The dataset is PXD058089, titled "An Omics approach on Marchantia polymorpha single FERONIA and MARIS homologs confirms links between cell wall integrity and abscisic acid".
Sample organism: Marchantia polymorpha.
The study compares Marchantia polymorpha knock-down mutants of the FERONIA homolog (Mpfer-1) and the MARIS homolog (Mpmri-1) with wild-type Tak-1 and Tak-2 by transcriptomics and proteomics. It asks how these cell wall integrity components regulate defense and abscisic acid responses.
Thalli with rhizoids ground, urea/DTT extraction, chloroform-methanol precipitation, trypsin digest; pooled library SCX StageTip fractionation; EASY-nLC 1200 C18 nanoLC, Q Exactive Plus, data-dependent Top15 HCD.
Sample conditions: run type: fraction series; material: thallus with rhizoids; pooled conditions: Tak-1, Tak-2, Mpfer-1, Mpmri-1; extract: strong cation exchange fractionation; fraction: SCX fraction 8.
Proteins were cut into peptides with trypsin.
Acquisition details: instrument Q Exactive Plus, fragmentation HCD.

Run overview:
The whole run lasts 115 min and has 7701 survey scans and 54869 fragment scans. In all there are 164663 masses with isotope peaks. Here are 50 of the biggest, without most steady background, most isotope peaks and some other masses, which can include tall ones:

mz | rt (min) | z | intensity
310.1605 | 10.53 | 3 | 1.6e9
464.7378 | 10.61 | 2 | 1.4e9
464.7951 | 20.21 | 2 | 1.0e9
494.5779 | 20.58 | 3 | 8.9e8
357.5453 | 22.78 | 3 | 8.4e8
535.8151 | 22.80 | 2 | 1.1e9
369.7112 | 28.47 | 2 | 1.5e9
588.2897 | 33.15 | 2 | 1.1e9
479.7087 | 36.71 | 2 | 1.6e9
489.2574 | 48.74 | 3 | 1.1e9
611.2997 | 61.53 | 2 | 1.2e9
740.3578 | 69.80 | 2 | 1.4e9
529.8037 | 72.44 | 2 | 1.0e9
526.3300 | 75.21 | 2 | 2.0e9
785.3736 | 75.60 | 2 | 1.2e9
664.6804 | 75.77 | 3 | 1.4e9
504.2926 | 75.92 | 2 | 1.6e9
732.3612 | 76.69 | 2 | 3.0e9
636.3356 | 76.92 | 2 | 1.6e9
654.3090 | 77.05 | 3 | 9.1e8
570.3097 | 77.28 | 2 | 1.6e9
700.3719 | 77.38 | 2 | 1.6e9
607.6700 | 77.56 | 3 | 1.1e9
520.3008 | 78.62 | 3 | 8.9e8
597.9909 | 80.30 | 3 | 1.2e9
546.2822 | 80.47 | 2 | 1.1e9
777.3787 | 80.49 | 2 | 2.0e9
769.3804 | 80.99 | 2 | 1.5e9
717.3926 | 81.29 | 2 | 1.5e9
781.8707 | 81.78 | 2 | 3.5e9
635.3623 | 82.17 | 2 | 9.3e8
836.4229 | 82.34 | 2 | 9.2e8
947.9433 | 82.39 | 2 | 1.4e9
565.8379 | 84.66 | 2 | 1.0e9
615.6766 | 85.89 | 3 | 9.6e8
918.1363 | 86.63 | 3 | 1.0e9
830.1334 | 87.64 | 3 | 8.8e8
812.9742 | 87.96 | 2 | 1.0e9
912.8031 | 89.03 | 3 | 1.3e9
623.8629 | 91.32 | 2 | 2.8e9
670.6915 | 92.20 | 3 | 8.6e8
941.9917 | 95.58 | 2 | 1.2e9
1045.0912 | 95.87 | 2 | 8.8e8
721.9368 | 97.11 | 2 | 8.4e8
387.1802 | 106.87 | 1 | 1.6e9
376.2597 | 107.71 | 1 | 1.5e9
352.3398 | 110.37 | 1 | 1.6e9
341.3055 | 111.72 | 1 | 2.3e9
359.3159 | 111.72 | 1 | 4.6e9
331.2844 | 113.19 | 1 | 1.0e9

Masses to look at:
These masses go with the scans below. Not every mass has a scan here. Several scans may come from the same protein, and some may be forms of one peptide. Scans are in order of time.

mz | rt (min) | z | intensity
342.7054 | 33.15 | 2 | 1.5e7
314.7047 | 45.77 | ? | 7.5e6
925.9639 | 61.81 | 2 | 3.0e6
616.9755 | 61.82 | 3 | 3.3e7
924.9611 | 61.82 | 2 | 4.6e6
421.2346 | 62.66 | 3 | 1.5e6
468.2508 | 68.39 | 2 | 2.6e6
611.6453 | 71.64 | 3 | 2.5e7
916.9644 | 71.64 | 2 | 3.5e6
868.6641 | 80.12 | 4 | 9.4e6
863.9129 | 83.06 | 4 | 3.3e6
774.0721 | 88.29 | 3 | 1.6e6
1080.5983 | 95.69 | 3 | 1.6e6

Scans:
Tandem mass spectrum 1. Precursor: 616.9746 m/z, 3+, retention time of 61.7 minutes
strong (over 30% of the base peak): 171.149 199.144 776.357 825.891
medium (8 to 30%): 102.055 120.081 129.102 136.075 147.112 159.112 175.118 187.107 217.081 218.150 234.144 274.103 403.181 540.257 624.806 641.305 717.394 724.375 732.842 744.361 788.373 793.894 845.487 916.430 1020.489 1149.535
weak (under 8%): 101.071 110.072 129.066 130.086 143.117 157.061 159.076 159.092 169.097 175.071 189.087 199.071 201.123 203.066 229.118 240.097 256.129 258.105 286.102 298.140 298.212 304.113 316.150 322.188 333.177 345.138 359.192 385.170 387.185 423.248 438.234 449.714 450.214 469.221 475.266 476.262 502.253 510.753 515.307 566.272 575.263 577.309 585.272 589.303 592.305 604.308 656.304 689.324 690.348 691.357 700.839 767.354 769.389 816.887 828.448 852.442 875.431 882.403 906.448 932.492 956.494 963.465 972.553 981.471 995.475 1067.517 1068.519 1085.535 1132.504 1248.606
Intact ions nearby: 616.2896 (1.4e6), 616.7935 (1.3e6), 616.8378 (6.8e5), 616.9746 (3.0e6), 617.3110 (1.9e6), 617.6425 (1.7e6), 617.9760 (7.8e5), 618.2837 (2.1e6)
Best match: VVVSSEVEGGHLAM(+15.99)GFSK
Confidence: 99%
Protein: Bet v I/Major latex protein domain-containing protein (AXG93_1847s1210, A0A176VFM2)
Fragment ions: 102.06: Imm-E | 110.07: Imm-H | 120.08: Imm-F | 129.10: y1-H2O | 130.09: y1-NH3 | 147.11: y1 | 157.06: internal SS-H2O | 171.15: a2 | 175.07: internal SS | 189.09: internal SE-CO | 199.07: internal SE-H2O | 199.14: b2 | 201.12: internal EV-CO | 217.08: internal SE | 229.12: internal EV | 234.14: y2 | 286.10: internal SSE-H2O | 298.21: b3 | 304.11: internal SSE | 403.18: internal VSSE | 438.23: y4 | 510.75: y10²⁺ | 585.27: y5 | 592.31: y6-CH4SO | 624.81: y12²⁺ | 656.30: y6 | 689.32: y13²⁺ | 700.84: y14-CH4SO²⁺ | 732.84: y14²⁺ | 744.36: y15-CH4SO²⁺ | 767.35: y15-H2O²⁺ | 769.39: y7 | 776.36: y15²⁺ | 793.89: y16-CH4SO²⁺ | 816.89: y16-H2O²⁺ | 825.89: y16²⁺ | 875.43: y17²⁺ | 906.45: y8 | 956.49: y10-CH4SO | 963.47: y9 | 1020.49: y10 | 1085.54: y11-CH4SO | 1132.50: y11-NH3 | 1149.54: y11 | 1248.61: y12
Probably co-isolated: VSEQFTAM(+15.99)FR/2 at m/z 616.29, with 175.12: y1 | 187.11: b2 | 316.15: b3 | 322.19: y2 | 469.22: y3 | 540.26: y4 | 641.31: y5 | 788.37: y6 | 916.43: y7

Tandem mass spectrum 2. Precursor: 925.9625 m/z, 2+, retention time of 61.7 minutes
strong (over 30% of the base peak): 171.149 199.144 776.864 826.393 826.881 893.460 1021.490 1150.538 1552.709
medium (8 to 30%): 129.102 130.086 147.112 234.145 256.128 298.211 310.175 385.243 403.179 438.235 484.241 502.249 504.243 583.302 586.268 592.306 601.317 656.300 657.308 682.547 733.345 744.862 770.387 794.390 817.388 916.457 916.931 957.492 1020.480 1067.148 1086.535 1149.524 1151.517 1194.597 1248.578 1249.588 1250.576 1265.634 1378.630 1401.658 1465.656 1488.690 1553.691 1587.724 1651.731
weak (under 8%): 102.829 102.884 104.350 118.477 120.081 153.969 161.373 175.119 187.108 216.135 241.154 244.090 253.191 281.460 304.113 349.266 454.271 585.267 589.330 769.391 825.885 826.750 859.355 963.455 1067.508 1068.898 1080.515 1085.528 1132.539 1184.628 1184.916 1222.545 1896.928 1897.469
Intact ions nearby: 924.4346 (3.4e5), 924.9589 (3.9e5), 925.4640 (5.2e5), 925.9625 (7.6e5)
Best match: VVVSSEVEGGHLAM(+15.99)GFSK selected as M+2
Confidence: 99%
Protein: Bet v I/Major latex protein domain-containing protein (AXG93_1847s1210, A0A176VFM2)
Fragment ions: 120.08: Imm-F | 129.10: y1-H2O | 130.09: y1-NH3 | 147.11: y1 | 171.15: a2 | 199.14: b2 | 216.14: y2-H2O | 234.15: y2 | 244.09: internal EGG | 298.21: b3 | 304.11: internal SSE | 385.24: b4 | 403.18: internal VSSE | 438.24: y4 | 454.27: b5-H2O | 583.30: b6-H2O | 585.27: y5 | 586.27: y5+i | 592.31: y6-CH4SO | 601.32: b6 | 656.30: y6 | 657.31: y6+i | 769.39: y7 | 817.39: y16-NH3²⁺ | 825.89: y16²⁺ | 826.39: y16²⁺+i | 916.46: precursor-NH3²⁺ | 963.46: y9 | 1020.48: y10 | 1021.49: y10+i | 1080.52: b11 | 1085.53: y11-CH4SO | 1086.54: y11-CH4SO+i | 1149.52: y11

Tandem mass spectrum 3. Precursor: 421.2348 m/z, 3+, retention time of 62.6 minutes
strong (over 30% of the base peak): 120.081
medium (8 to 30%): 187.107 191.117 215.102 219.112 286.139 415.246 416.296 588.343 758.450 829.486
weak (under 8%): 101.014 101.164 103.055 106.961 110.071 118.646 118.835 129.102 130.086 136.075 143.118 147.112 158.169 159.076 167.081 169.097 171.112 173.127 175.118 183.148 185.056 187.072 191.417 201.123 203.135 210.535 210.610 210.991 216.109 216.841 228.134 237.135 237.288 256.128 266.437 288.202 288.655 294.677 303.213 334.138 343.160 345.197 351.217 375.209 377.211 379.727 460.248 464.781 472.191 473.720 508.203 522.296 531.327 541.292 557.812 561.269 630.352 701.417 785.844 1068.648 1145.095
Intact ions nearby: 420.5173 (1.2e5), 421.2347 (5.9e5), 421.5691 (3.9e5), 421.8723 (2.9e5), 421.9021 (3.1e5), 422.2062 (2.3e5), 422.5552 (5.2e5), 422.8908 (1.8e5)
Best match: FADVAGLGDIRK
Confidence: 99%
Protein: AAA+ ATPase domain-containing protein (AXG93_3559s1040, A0A176WL01)
Fragment ions: 120.08: Imm-F | 129.10: y1-H2O | 130.09: y1-NH3 | 143.12: internal VA-CO | 147.11: y1 | 159.08: internal AD-CO | 171.11: internal VA | 187.07: internal AD | 187.11: internal DV-CO | 191.12: a2 | 215.10: internal DV | 219.11: b2 | 228.13: internal VAG | 286.14: internal ADV | 294.68: y5²⁺ | 303.21: y2 | 334.14: b3 | 343.16: internal DVAG | 351.22: y6²⁺ | 379.73: y7²⁺ | 415.25: y8²⁺ | 416.30: y3 | 464.78: y9²⁺ | 522.30: y10²⁺ | 531.33: y4 | 557.81: y11²⁺ | 561.27: b6 | 588.34: y5 | 758.45: y7 | 829.49: y8

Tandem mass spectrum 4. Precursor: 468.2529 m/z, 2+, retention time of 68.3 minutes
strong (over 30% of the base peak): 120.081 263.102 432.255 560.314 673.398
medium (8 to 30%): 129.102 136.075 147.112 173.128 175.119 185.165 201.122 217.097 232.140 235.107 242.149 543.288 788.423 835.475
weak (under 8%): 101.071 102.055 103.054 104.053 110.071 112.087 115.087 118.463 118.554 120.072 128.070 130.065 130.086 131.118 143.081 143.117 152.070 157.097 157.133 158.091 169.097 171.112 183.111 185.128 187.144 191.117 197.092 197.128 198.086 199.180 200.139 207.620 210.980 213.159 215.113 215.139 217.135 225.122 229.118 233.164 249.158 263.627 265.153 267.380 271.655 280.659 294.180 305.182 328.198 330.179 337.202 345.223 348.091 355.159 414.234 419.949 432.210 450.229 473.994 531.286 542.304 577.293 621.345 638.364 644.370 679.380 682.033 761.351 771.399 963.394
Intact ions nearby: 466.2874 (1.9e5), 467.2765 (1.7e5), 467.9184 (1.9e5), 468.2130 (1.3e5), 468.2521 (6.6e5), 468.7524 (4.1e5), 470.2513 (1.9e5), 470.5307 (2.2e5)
Best match: FDLQSIGR
Confidence: 99%
Protein: AAA+ ATPase domain-containing protein (AXG93_3559s1040, A0A176WL01)
Fragment ions: 101.07: Imm-Q | 112.09: Imm-R-NH3 | 120.08: Imm-F | 143.12: internal IG-CO | 158.09: y1-NH3 | 171.11: internal IG | 173.13: internal SI-CO | 175.12: y1 | 183.11: internal SI-H2O | 201.12: internal SI | 215.11: y2-NH3 | 229.12: internal DL | 232.14: y2 | 235.11: a2 | 242.15: internal LQ | 263.10: b2 | 271.66: y5-H2O²⁺ | 280.66: y5²⁺ | 328.20: y3-NH3 | 337.20: y6²⁺ | 345.22: y3 | 432.26: y4 | 542.30: y5-H2O | 543.29: y5-NH3 | 560.31: y5 | 673.40: y6 | 771.40: y7-NH3 | 788.42: y7

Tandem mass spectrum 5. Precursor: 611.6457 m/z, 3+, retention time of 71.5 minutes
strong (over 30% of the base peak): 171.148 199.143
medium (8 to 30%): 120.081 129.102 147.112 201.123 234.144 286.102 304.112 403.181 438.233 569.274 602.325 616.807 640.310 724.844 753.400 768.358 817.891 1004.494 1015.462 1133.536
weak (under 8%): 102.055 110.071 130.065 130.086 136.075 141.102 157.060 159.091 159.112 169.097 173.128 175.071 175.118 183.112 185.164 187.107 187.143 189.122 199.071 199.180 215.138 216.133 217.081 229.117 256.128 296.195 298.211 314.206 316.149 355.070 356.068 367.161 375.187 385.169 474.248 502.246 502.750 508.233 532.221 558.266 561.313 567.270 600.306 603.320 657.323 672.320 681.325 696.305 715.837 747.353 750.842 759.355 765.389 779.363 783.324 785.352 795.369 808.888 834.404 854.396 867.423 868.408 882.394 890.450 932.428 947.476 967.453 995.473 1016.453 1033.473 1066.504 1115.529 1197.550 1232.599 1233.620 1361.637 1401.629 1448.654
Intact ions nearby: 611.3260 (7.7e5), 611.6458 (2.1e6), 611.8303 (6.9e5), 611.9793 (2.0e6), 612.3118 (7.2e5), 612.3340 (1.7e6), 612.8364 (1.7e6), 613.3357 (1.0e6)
Against scan 1, this peptide measures about 15.99 Da lighter. Shared peaks include scan 1's b2, b3, y1, y2 and y4. Shifted by that mass: scan 1's y5 to 569.27, y6 to 640.31, y7 to 753.40, y8 to 890.45, y9 to 947.48.
Best match: VVVSSEVEGGHLAMGFSK
Confidence: 99%
Protein: Bet v I/Major latex protein domain-containing protein (AXG93_1847s1210, A0A176VFM2)
Fragment ions: 102.06: Imm-E | 110.07: Imm-H | 120.08: Imm-F | 129.10: y1-H2O | 130.09: y1-NH3 | 147.11: y1 | 157.06: internal SS-H2O | 159.11: internal VS-CO | 169.10: internal VS-H2O | 171.15: a2 | 175.07: internal SS | 187.11: internal VS | 199.07: internal SE-H2O | 199.14: b2 | 201.12: internal EV-CO | 216.13: y2-H2O | 217.08: internal SE | 229.12: internal EV | 234.14: y2 | 286.10: internal SSE-H2O | 298.21: b3 | 304.11: internal SSE | 316.15: internal SEV | 403.18: internal VSSE | 438.23: y4 | 502.75: y10²⁺ | 558.27: y11-H2O²⁺ | 567.27: y11²⁺ | 569.27: y5 | 616.81: y12²⁺ | 640.31: y6 | 672.32: y13-H2O²⁺ | 681.33: y13²⁺ | 715.84: y14-H2O²⁺ | 724.84: y14²⁺ | 753.40: y7 | 759.36: y15-H2O²⁺ | 768.36: y15²⁺ | 808.89: y16-H2O²⁺ | 817.89: y16²⁺ | 867.42: y17²⁺ | 890.45: y8 | 947.48: y9 | 1004.49: y10 | 1115.53: y11-H2O | 1133.54: y11 | 1232.60: y12 | 1361.64: y13

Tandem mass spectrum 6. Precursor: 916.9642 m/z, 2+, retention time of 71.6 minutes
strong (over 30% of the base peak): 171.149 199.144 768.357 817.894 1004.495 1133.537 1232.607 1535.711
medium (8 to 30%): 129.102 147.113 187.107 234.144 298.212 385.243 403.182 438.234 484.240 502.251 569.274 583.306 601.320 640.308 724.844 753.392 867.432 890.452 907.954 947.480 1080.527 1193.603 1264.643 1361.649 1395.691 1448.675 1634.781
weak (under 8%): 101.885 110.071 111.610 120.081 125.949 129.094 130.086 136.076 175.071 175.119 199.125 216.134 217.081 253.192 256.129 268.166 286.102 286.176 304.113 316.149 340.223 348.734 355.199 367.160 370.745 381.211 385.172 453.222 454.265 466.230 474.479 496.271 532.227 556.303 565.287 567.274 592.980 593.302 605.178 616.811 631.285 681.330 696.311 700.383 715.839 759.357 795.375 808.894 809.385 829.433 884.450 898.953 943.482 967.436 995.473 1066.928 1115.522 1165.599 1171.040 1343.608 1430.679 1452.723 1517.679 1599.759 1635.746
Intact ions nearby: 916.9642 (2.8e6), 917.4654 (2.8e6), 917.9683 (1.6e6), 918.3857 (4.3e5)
Same neutral mass as scan 5, at another charge and at about the same time. Recurring here: scan 5's y12, y12²⁺, y13, y13²⁺, y14²⁺, y15²⁺, y16²⁺ and y17²⁺.
Best match: VVVSSEVEGGHLAMGFSK
Confidence: 99%
Protein: Bet v I/Major latex protein domain-containing protein (AXG93_1847s1210, A0A176VFM2)
Fragment ions: 110.07: Imm-H | 120.08: Imm-F | 129.10: y1-H2O | 130.09: y1-NH3 | 147.11: y1 | 171.15: a2 | 175.07: internal SS | 187.11: internal VS | 199.14: b2 | 216.13: y2-H2O | 217.08: internal SE | 234.14: y2 | 268.17: internal VVS-H2O | 286.10: internal SSE-H2O | 286.18: internal VVS | 298.21: b3 | 304.11: internal SSE | 316.15: internal SEV | 381.21: y3 | 385.24: b4 | 403.18: internal VSSE | 438.23: y4 | 454.27: b5-H2O | 567.27: y11²⁺ | 569.27: y5 | 583.31: b6-H2O | 601.32: b6 | 616.81: y12²⁺ | 640.31: y6 | 681.33: y13²⁺ | 700.38: b7 | 715.84: y14-H2O²⁺ | 724.84: y14²⁺ | 753.39: y7 | 759.36: y15-H2O²⁺ | 768.36: y15²⁺ | 808.89: y16-H2O²⁺ | 809.39: y16-NH3²⁺ | 817.89: y16²⁺ | 829.43: b8 | 867.43: y17²⁺ | 890.45: y8 | 907.95: precursor-H2O²⁺ | 943.48: b10 | 947.48: y9 | 1004.50: y10 | 1080.53: b11 | 1115.52: y11-H2O | 1133.54: y11 | 1193.60: b12 | 1232.61: y12 | 1264.64: b13 | 1361.65: y13 | 1395.69: b14 | 1430.68: y14-H2O | 1448.68: y14 | 1452.72: b15 | 1535.71: y15 | 1599.76: b16 | 1634.78: y16

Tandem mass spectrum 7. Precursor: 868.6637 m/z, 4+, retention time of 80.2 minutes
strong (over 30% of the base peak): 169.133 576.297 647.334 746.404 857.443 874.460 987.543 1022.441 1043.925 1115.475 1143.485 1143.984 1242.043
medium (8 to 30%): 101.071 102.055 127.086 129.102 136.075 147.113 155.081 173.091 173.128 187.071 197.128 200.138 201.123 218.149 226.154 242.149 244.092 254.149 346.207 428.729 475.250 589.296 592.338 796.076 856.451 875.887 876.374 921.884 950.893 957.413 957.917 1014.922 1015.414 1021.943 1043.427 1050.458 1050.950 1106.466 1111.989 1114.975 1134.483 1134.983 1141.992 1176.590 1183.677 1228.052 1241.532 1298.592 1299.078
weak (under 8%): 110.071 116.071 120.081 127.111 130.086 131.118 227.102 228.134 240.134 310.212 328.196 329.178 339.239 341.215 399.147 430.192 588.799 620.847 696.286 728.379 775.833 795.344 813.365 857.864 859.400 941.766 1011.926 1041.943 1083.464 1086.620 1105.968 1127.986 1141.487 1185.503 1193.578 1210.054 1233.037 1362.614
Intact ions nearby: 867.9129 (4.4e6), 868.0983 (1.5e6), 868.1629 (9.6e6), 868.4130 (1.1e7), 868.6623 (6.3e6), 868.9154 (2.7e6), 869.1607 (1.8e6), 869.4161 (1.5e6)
Best match: LSPEGDKTQM(+15.99)HFTFDYEGEGPVIQVATEQAK selected as M+3
Confidence: 80%
Lower-ranked matches: LSPEGDKTQMH(+15.99)FTFDYEGEGPVIQVATEQAK selected as M+3 (confidence 10%)
The fragments leave the site open.
Protein: Bet v I/Major latex protein domain-containing protein (AXG93_1847s1210, A0A176VFM2)
Fragment ions, taking the likeliest candidate: 101.07: Imm-Q | 102.06: Imm-E | 110.07: Imm-H | 120.08: Imm-F | 127.09: internal GP-CO | 129.10: y1-H2O | 130.09: y1-NH3 | 136.08: Imm-Y | 147.11: y1 | 155.08: internal GP | 169.13: internal PV-CO | 173.09: internal AT | 173.13: a2 | 187.07: internal EG | 197.13: internal PV | 200.14: y2-H2O | 201.12: b2 | 218.15: y2 | 227.10: internal PE | 228.13: internal QV | 242.15: internal IQ | 244.09: internal GEG | 254.15: internal GPV | 310.21: internal PVI | 328.20: y3-H2O | 329.18: y3-NH3 | 341.22: internal VIQ | 346.21: y3 | 399.15: internal PEGD | 428.73: y8-H2O²⁺ | 430.19: internal EGDK | 475.25: y4 | 576.30: y5 | 592.34: y11²⁺ | 620.85: y12²⁺ | 647.33: y6 | 746.40: y7 | 856.45: y8-H2O | 857.44: y8-NH3 | 874.46: y8 | 875.89: b15²⁺ | 957.41: b16²⁺ | 957.92: b16²⁺+i | 987.54: y9 | 1021.94: b17²⁺ | 1022.44: b17²⁺+i | 1041.94: b18-NH3²⁺ | 1050.46: b18²⁺ | 1086.62: y10 | 1105.97: b19-H2O²⁺ | 1106.47: b19-NH3²⁺ | 1114.98: b19²⁺ | 1115.48: b19²⁺+i | 1134.48: b20-H2O²⁺ | 1134.98: b20-H2O²⁺+i | 1143.49: b20²⁺ | 1143.98: b20²⁺+i | 1233.04: b22-NH3²⁺

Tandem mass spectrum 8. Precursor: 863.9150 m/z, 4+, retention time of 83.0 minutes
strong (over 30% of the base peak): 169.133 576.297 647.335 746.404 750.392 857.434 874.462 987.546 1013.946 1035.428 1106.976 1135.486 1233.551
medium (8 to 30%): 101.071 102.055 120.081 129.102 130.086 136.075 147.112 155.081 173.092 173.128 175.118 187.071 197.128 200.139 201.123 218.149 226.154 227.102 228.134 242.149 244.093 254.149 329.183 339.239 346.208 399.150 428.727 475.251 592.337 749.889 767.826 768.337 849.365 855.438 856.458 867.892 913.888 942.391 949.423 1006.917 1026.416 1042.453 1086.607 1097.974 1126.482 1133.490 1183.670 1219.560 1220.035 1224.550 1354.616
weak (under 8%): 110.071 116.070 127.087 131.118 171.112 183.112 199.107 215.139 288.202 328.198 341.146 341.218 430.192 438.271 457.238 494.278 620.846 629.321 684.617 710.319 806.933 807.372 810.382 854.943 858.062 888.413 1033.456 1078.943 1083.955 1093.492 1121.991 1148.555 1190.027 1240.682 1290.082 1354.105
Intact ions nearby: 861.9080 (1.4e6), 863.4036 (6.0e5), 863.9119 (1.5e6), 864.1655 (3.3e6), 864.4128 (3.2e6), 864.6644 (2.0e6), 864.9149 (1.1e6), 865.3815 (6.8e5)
Best match: LSPEGDKTQMHFTFDYEGEGPVIQVATEQAK
Confidence: 99%
Protein: Bet v I/Major latex protein domain-containing protein (AXG93_1847s1210, A0A176VFM2)
Fragment ions: 101.07: Imm-Q | 102.06: Imm-E | 110.07: Imm-H | 120.08: Imm-F | 127.09: internal GP-CO | 129.10: y1-H2O | 130.09: y1-NH3 | 136.08: Imm-Y | 147.11: y1 | 155.08: internal GP | 169.13: internal PV-CO | 171.11: internal VA | 173.09: internal AT | 173.13: a2 | 183.11: b2-H2O | 187.07: internal EG | 197.13: internal PV | 199.11: internal PE-CO | 200.14: y2-H2O | 201.12: b2 | 218.15: y2 | 227.10: internal PE | 228.13: internal QV | 242.15: internal IQ | 244.09: internal GEG | 254.15: internal GPV | 328.20: y3-H2O | 329.18: y3-NH3 | 341.15: internal GEGP | 341.22: internal VIQ | 346.21: y3 | 399.15: internal PEGD | 428.73: y8-H2O²⁺ | 430.19: internal EGDK | 438.27: internal PVIQ | 457.24: y4-H2O | 475.25: y4 | 494.28: y9²⁺ | 576.30: y5 | 592.34: y11²⁺ | 620.85: y12²⁺ | 629.32: y6-H2O | 647.34: y6 | 746.40: y7 | 810.38: b14²⁺ | 856.46: y8-H2O | 857.43: y8-NH3 | 867.89: b15²⁺ | 874.46: y8 | 949.42: b16²⁺ | 987.55: y9 | 1013.95: b17²⁺ | 1033.46: b18-H2O²⁺ | 1042.45: b18²⁺ | 1086.61: y10 | 1097.97: b19-H2O²⁺ | 1106.98: b19²⁺ | 1126.48: b20-H2O²⁺ | 1135.49: b20²⁺ | 1183.67: y11 | 1233.55: b22²⁺ | 1240.68: y12 | 1290.08: b23²⁺ | 1354.62: b12-NH3

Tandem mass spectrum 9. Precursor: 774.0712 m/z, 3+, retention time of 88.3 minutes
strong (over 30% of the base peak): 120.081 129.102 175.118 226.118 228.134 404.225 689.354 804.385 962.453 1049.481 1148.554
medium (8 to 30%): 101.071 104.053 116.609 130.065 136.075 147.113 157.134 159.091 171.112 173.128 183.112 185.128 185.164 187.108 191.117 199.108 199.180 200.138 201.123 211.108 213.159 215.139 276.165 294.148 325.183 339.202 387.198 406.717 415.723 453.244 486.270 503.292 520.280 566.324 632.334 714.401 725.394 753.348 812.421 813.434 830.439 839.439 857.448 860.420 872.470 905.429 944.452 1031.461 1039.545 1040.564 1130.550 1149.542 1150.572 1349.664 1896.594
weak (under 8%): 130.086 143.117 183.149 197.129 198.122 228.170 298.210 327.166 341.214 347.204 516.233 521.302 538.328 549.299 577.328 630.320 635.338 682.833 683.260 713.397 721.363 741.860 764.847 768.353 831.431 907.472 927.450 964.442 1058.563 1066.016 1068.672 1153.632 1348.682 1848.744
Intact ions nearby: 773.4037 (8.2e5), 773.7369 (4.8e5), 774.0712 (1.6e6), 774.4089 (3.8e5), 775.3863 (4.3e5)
Best match: INPQIFGSISIVSGTDGEVGATR selected as M+2
Confidence: 99%
Protein: Bet v I/Major latex protein domain-containing protein (AXG93_1847s1210, A0A176VFM2)
Fragment ions: 101.07: Imm-Q | 120.08: Imm-F | 173.13: internal SI-CO | 175.12: y1 | 183.11: internal SI-H2O | 185.16: internal IV-CO | 187.11: internal VS | 198.12: internal PQ-CO | 200.14: a2 | 201.12: internal SI | 211.11: b2-NH3 | 213.16: internal IV | 226.12: internal PQ | 228.13: b2 | 276.17: y2 | 325.18: b3 | 339.20: internal PQI | 347.20: y3 | 387.20: y4-NH3 | 404.23: y4 | 453.24: b4 | 486.27: y5-NH3 | 503.29: y5 | 549.30: b5-NH3 | 566.32: b5 | 630.32: internal PQIFGS | 632.33: y6 | 689.35: y7 | 713.40: b6 | 714.40: b6+i | 804.39: y8 | 839.44: b8-H2O | 857.45: b8 | 905.43: y9 | 962.45: y10 | 1039.55: b10-H2O | 1049.48: y11 | 1130.55: y12-H2O | 1148.55: y12 | 1153.63: b11-NH3

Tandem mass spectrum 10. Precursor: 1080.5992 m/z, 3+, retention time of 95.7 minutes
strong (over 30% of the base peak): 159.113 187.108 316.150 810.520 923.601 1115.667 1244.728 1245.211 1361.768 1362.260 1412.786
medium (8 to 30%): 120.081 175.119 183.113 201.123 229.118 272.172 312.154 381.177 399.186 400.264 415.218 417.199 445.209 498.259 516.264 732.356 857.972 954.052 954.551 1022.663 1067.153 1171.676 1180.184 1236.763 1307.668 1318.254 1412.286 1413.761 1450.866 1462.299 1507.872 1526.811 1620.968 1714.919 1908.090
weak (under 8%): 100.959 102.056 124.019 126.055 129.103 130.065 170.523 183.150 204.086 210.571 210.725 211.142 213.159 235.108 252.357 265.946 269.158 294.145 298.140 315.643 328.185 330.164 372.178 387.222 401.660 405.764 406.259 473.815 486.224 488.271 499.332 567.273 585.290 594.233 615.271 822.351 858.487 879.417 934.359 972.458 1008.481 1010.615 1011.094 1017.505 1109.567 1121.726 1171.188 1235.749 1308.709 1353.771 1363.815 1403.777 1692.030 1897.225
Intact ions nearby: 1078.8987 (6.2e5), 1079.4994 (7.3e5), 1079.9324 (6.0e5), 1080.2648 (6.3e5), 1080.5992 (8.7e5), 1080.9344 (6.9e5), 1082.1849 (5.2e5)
Best match: SVEVTSFEEPLLSQALGSQNVVLPTIVKPR selected as M+2
Confidence: 99%
Protein: Uncharacterized protein (AXG93_1712s1590, A0A176VYV2)
Fragment ions: 102.06: Imm-E | 120.08: Imm-F | 159.11: a2 | 175.12: y1 | 183.11: internal VT-H2O | 183.15: internal PL-CO | 187.11: b2 | 201.12: internal VT | 211.14: internal PL | 213.16: internal VL | 229.12: internal VE | 235.11: internal SF | 272.17: y2 | 298.14: b3-H2O | 312.15: internal EVT-H2O | 316.15: b3 | 328.19: internal VEV | 330.16: internal EVT | 387.22: a4 | 400.26: y3 | 405.76: y7²⁺ | 415.22: b4 | 417.20: internal EVTS | 488.27: a5 | 498.26: b5-H2O | 499.33: y4 | 516.26: b5 | 585.29: b6-H2O | 732.36: b7-H2O | 810.52: y7 | 879.42: b8 | 923.60: y8 | 954.05: y18²⁺ | 954.55: y18²⁺+i | 1010.62: y19²⁺ | 1022.66: y9 | 1067.15: y20²⁺ | 1115.67: y21²⁺ | 1121.73: y10 | 1171.19: y22-H2O²⁺ | 1171.68: y22-NH3²⁺ | 1180.18: y22²⁺ | 1244.73: y23²⁺ | 1318.25: y24²⁺ | 1361.77: y25²⁺ | 1362.26: y25²⁺+i | 1363.82: y12 | 1403.78: y26-NH3²⁺ | 1412.29: y26²⁺ | 1412.79: y26²⁺+i | 1450.87: y13 | 1507.87: y14 | 1620.97: y15 | 1692.03: y16

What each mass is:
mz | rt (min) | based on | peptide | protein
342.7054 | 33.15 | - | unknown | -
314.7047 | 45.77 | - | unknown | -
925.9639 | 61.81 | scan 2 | VVVSSEVEGGHLAM(+15.99)GFSK selected as M+2 | Bet v I/Major latex protein domain-containing protein (A0A176VFM2)
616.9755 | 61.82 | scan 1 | VVVSSEVEGGHLAM(+15.99)GFSK | Bet v I/Major latex protein domain-containing protein (A0A176VFM2)
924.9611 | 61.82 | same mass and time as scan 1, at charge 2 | VVVSSEVEGGHLAM(+15.99)GFSK | Bet v I/Major latex protein domain-containing protein (A0A176VFM2)
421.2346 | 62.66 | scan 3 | FADVAGLGDIRK | AAA+ ATPase domain-containing protein (A0A176WL01)
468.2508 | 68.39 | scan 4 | FDLQSIGR | AAA+ ATPase domain-containing protein (A0A176WL01)
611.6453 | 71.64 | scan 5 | VVVSSEVEGGHLAMGFSK | Bet v I/Major latex protein domain-containing protein (A0A176VFM2)
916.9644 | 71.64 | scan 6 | VVVSSEVEGGHLAMGFSK | Bet v I/Major latex protein domain-containing protein (A0A176VFM2)
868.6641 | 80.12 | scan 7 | LSPEGDKTQM(+15.99)HFTFDYEGEGPVIQVATEQAK selected as M+3 (site uncertain) | Bet v I/Major latex protein domain-containing protein (A0A176VFM2)
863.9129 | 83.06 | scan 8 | LSPEGDKTQMHFTFDYEGEGPVIQVATEQAK | Bet v I/Major latex protein domain-containing protein (A0A176VFM2)
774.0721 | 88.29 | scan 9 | INPQIFGSISIVSGTDGEVGATR selected as M+2 | Bet v I/Major latex protein domain-containing protein (A0A176VFM2)
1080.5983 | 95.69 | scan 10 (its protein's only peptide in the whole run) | SVEVTSFEEPLLSQALGSQNVVLPTIVKPR selected as M+2 | Uncharacterized protein (A0A176VYV2) (rests on one peptide)

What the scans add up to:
- Scans 1, 2, 5, 6, 7, 8 and 9: 3 peptides of Bet v I/Major latex protein domain-containing protein (AXG93_1847s1210, A0A176VFM2). These scans cover residues 31-53, 80-97 and 104-134 of its 157 residues.
- Scans 3 and 4: 2 peptides of AAA+ ATPase domain-containing protein (AXG93_3559s1040, A0A176WL01). These scans cover residues 521-532 and 825-832 of its 988 residues.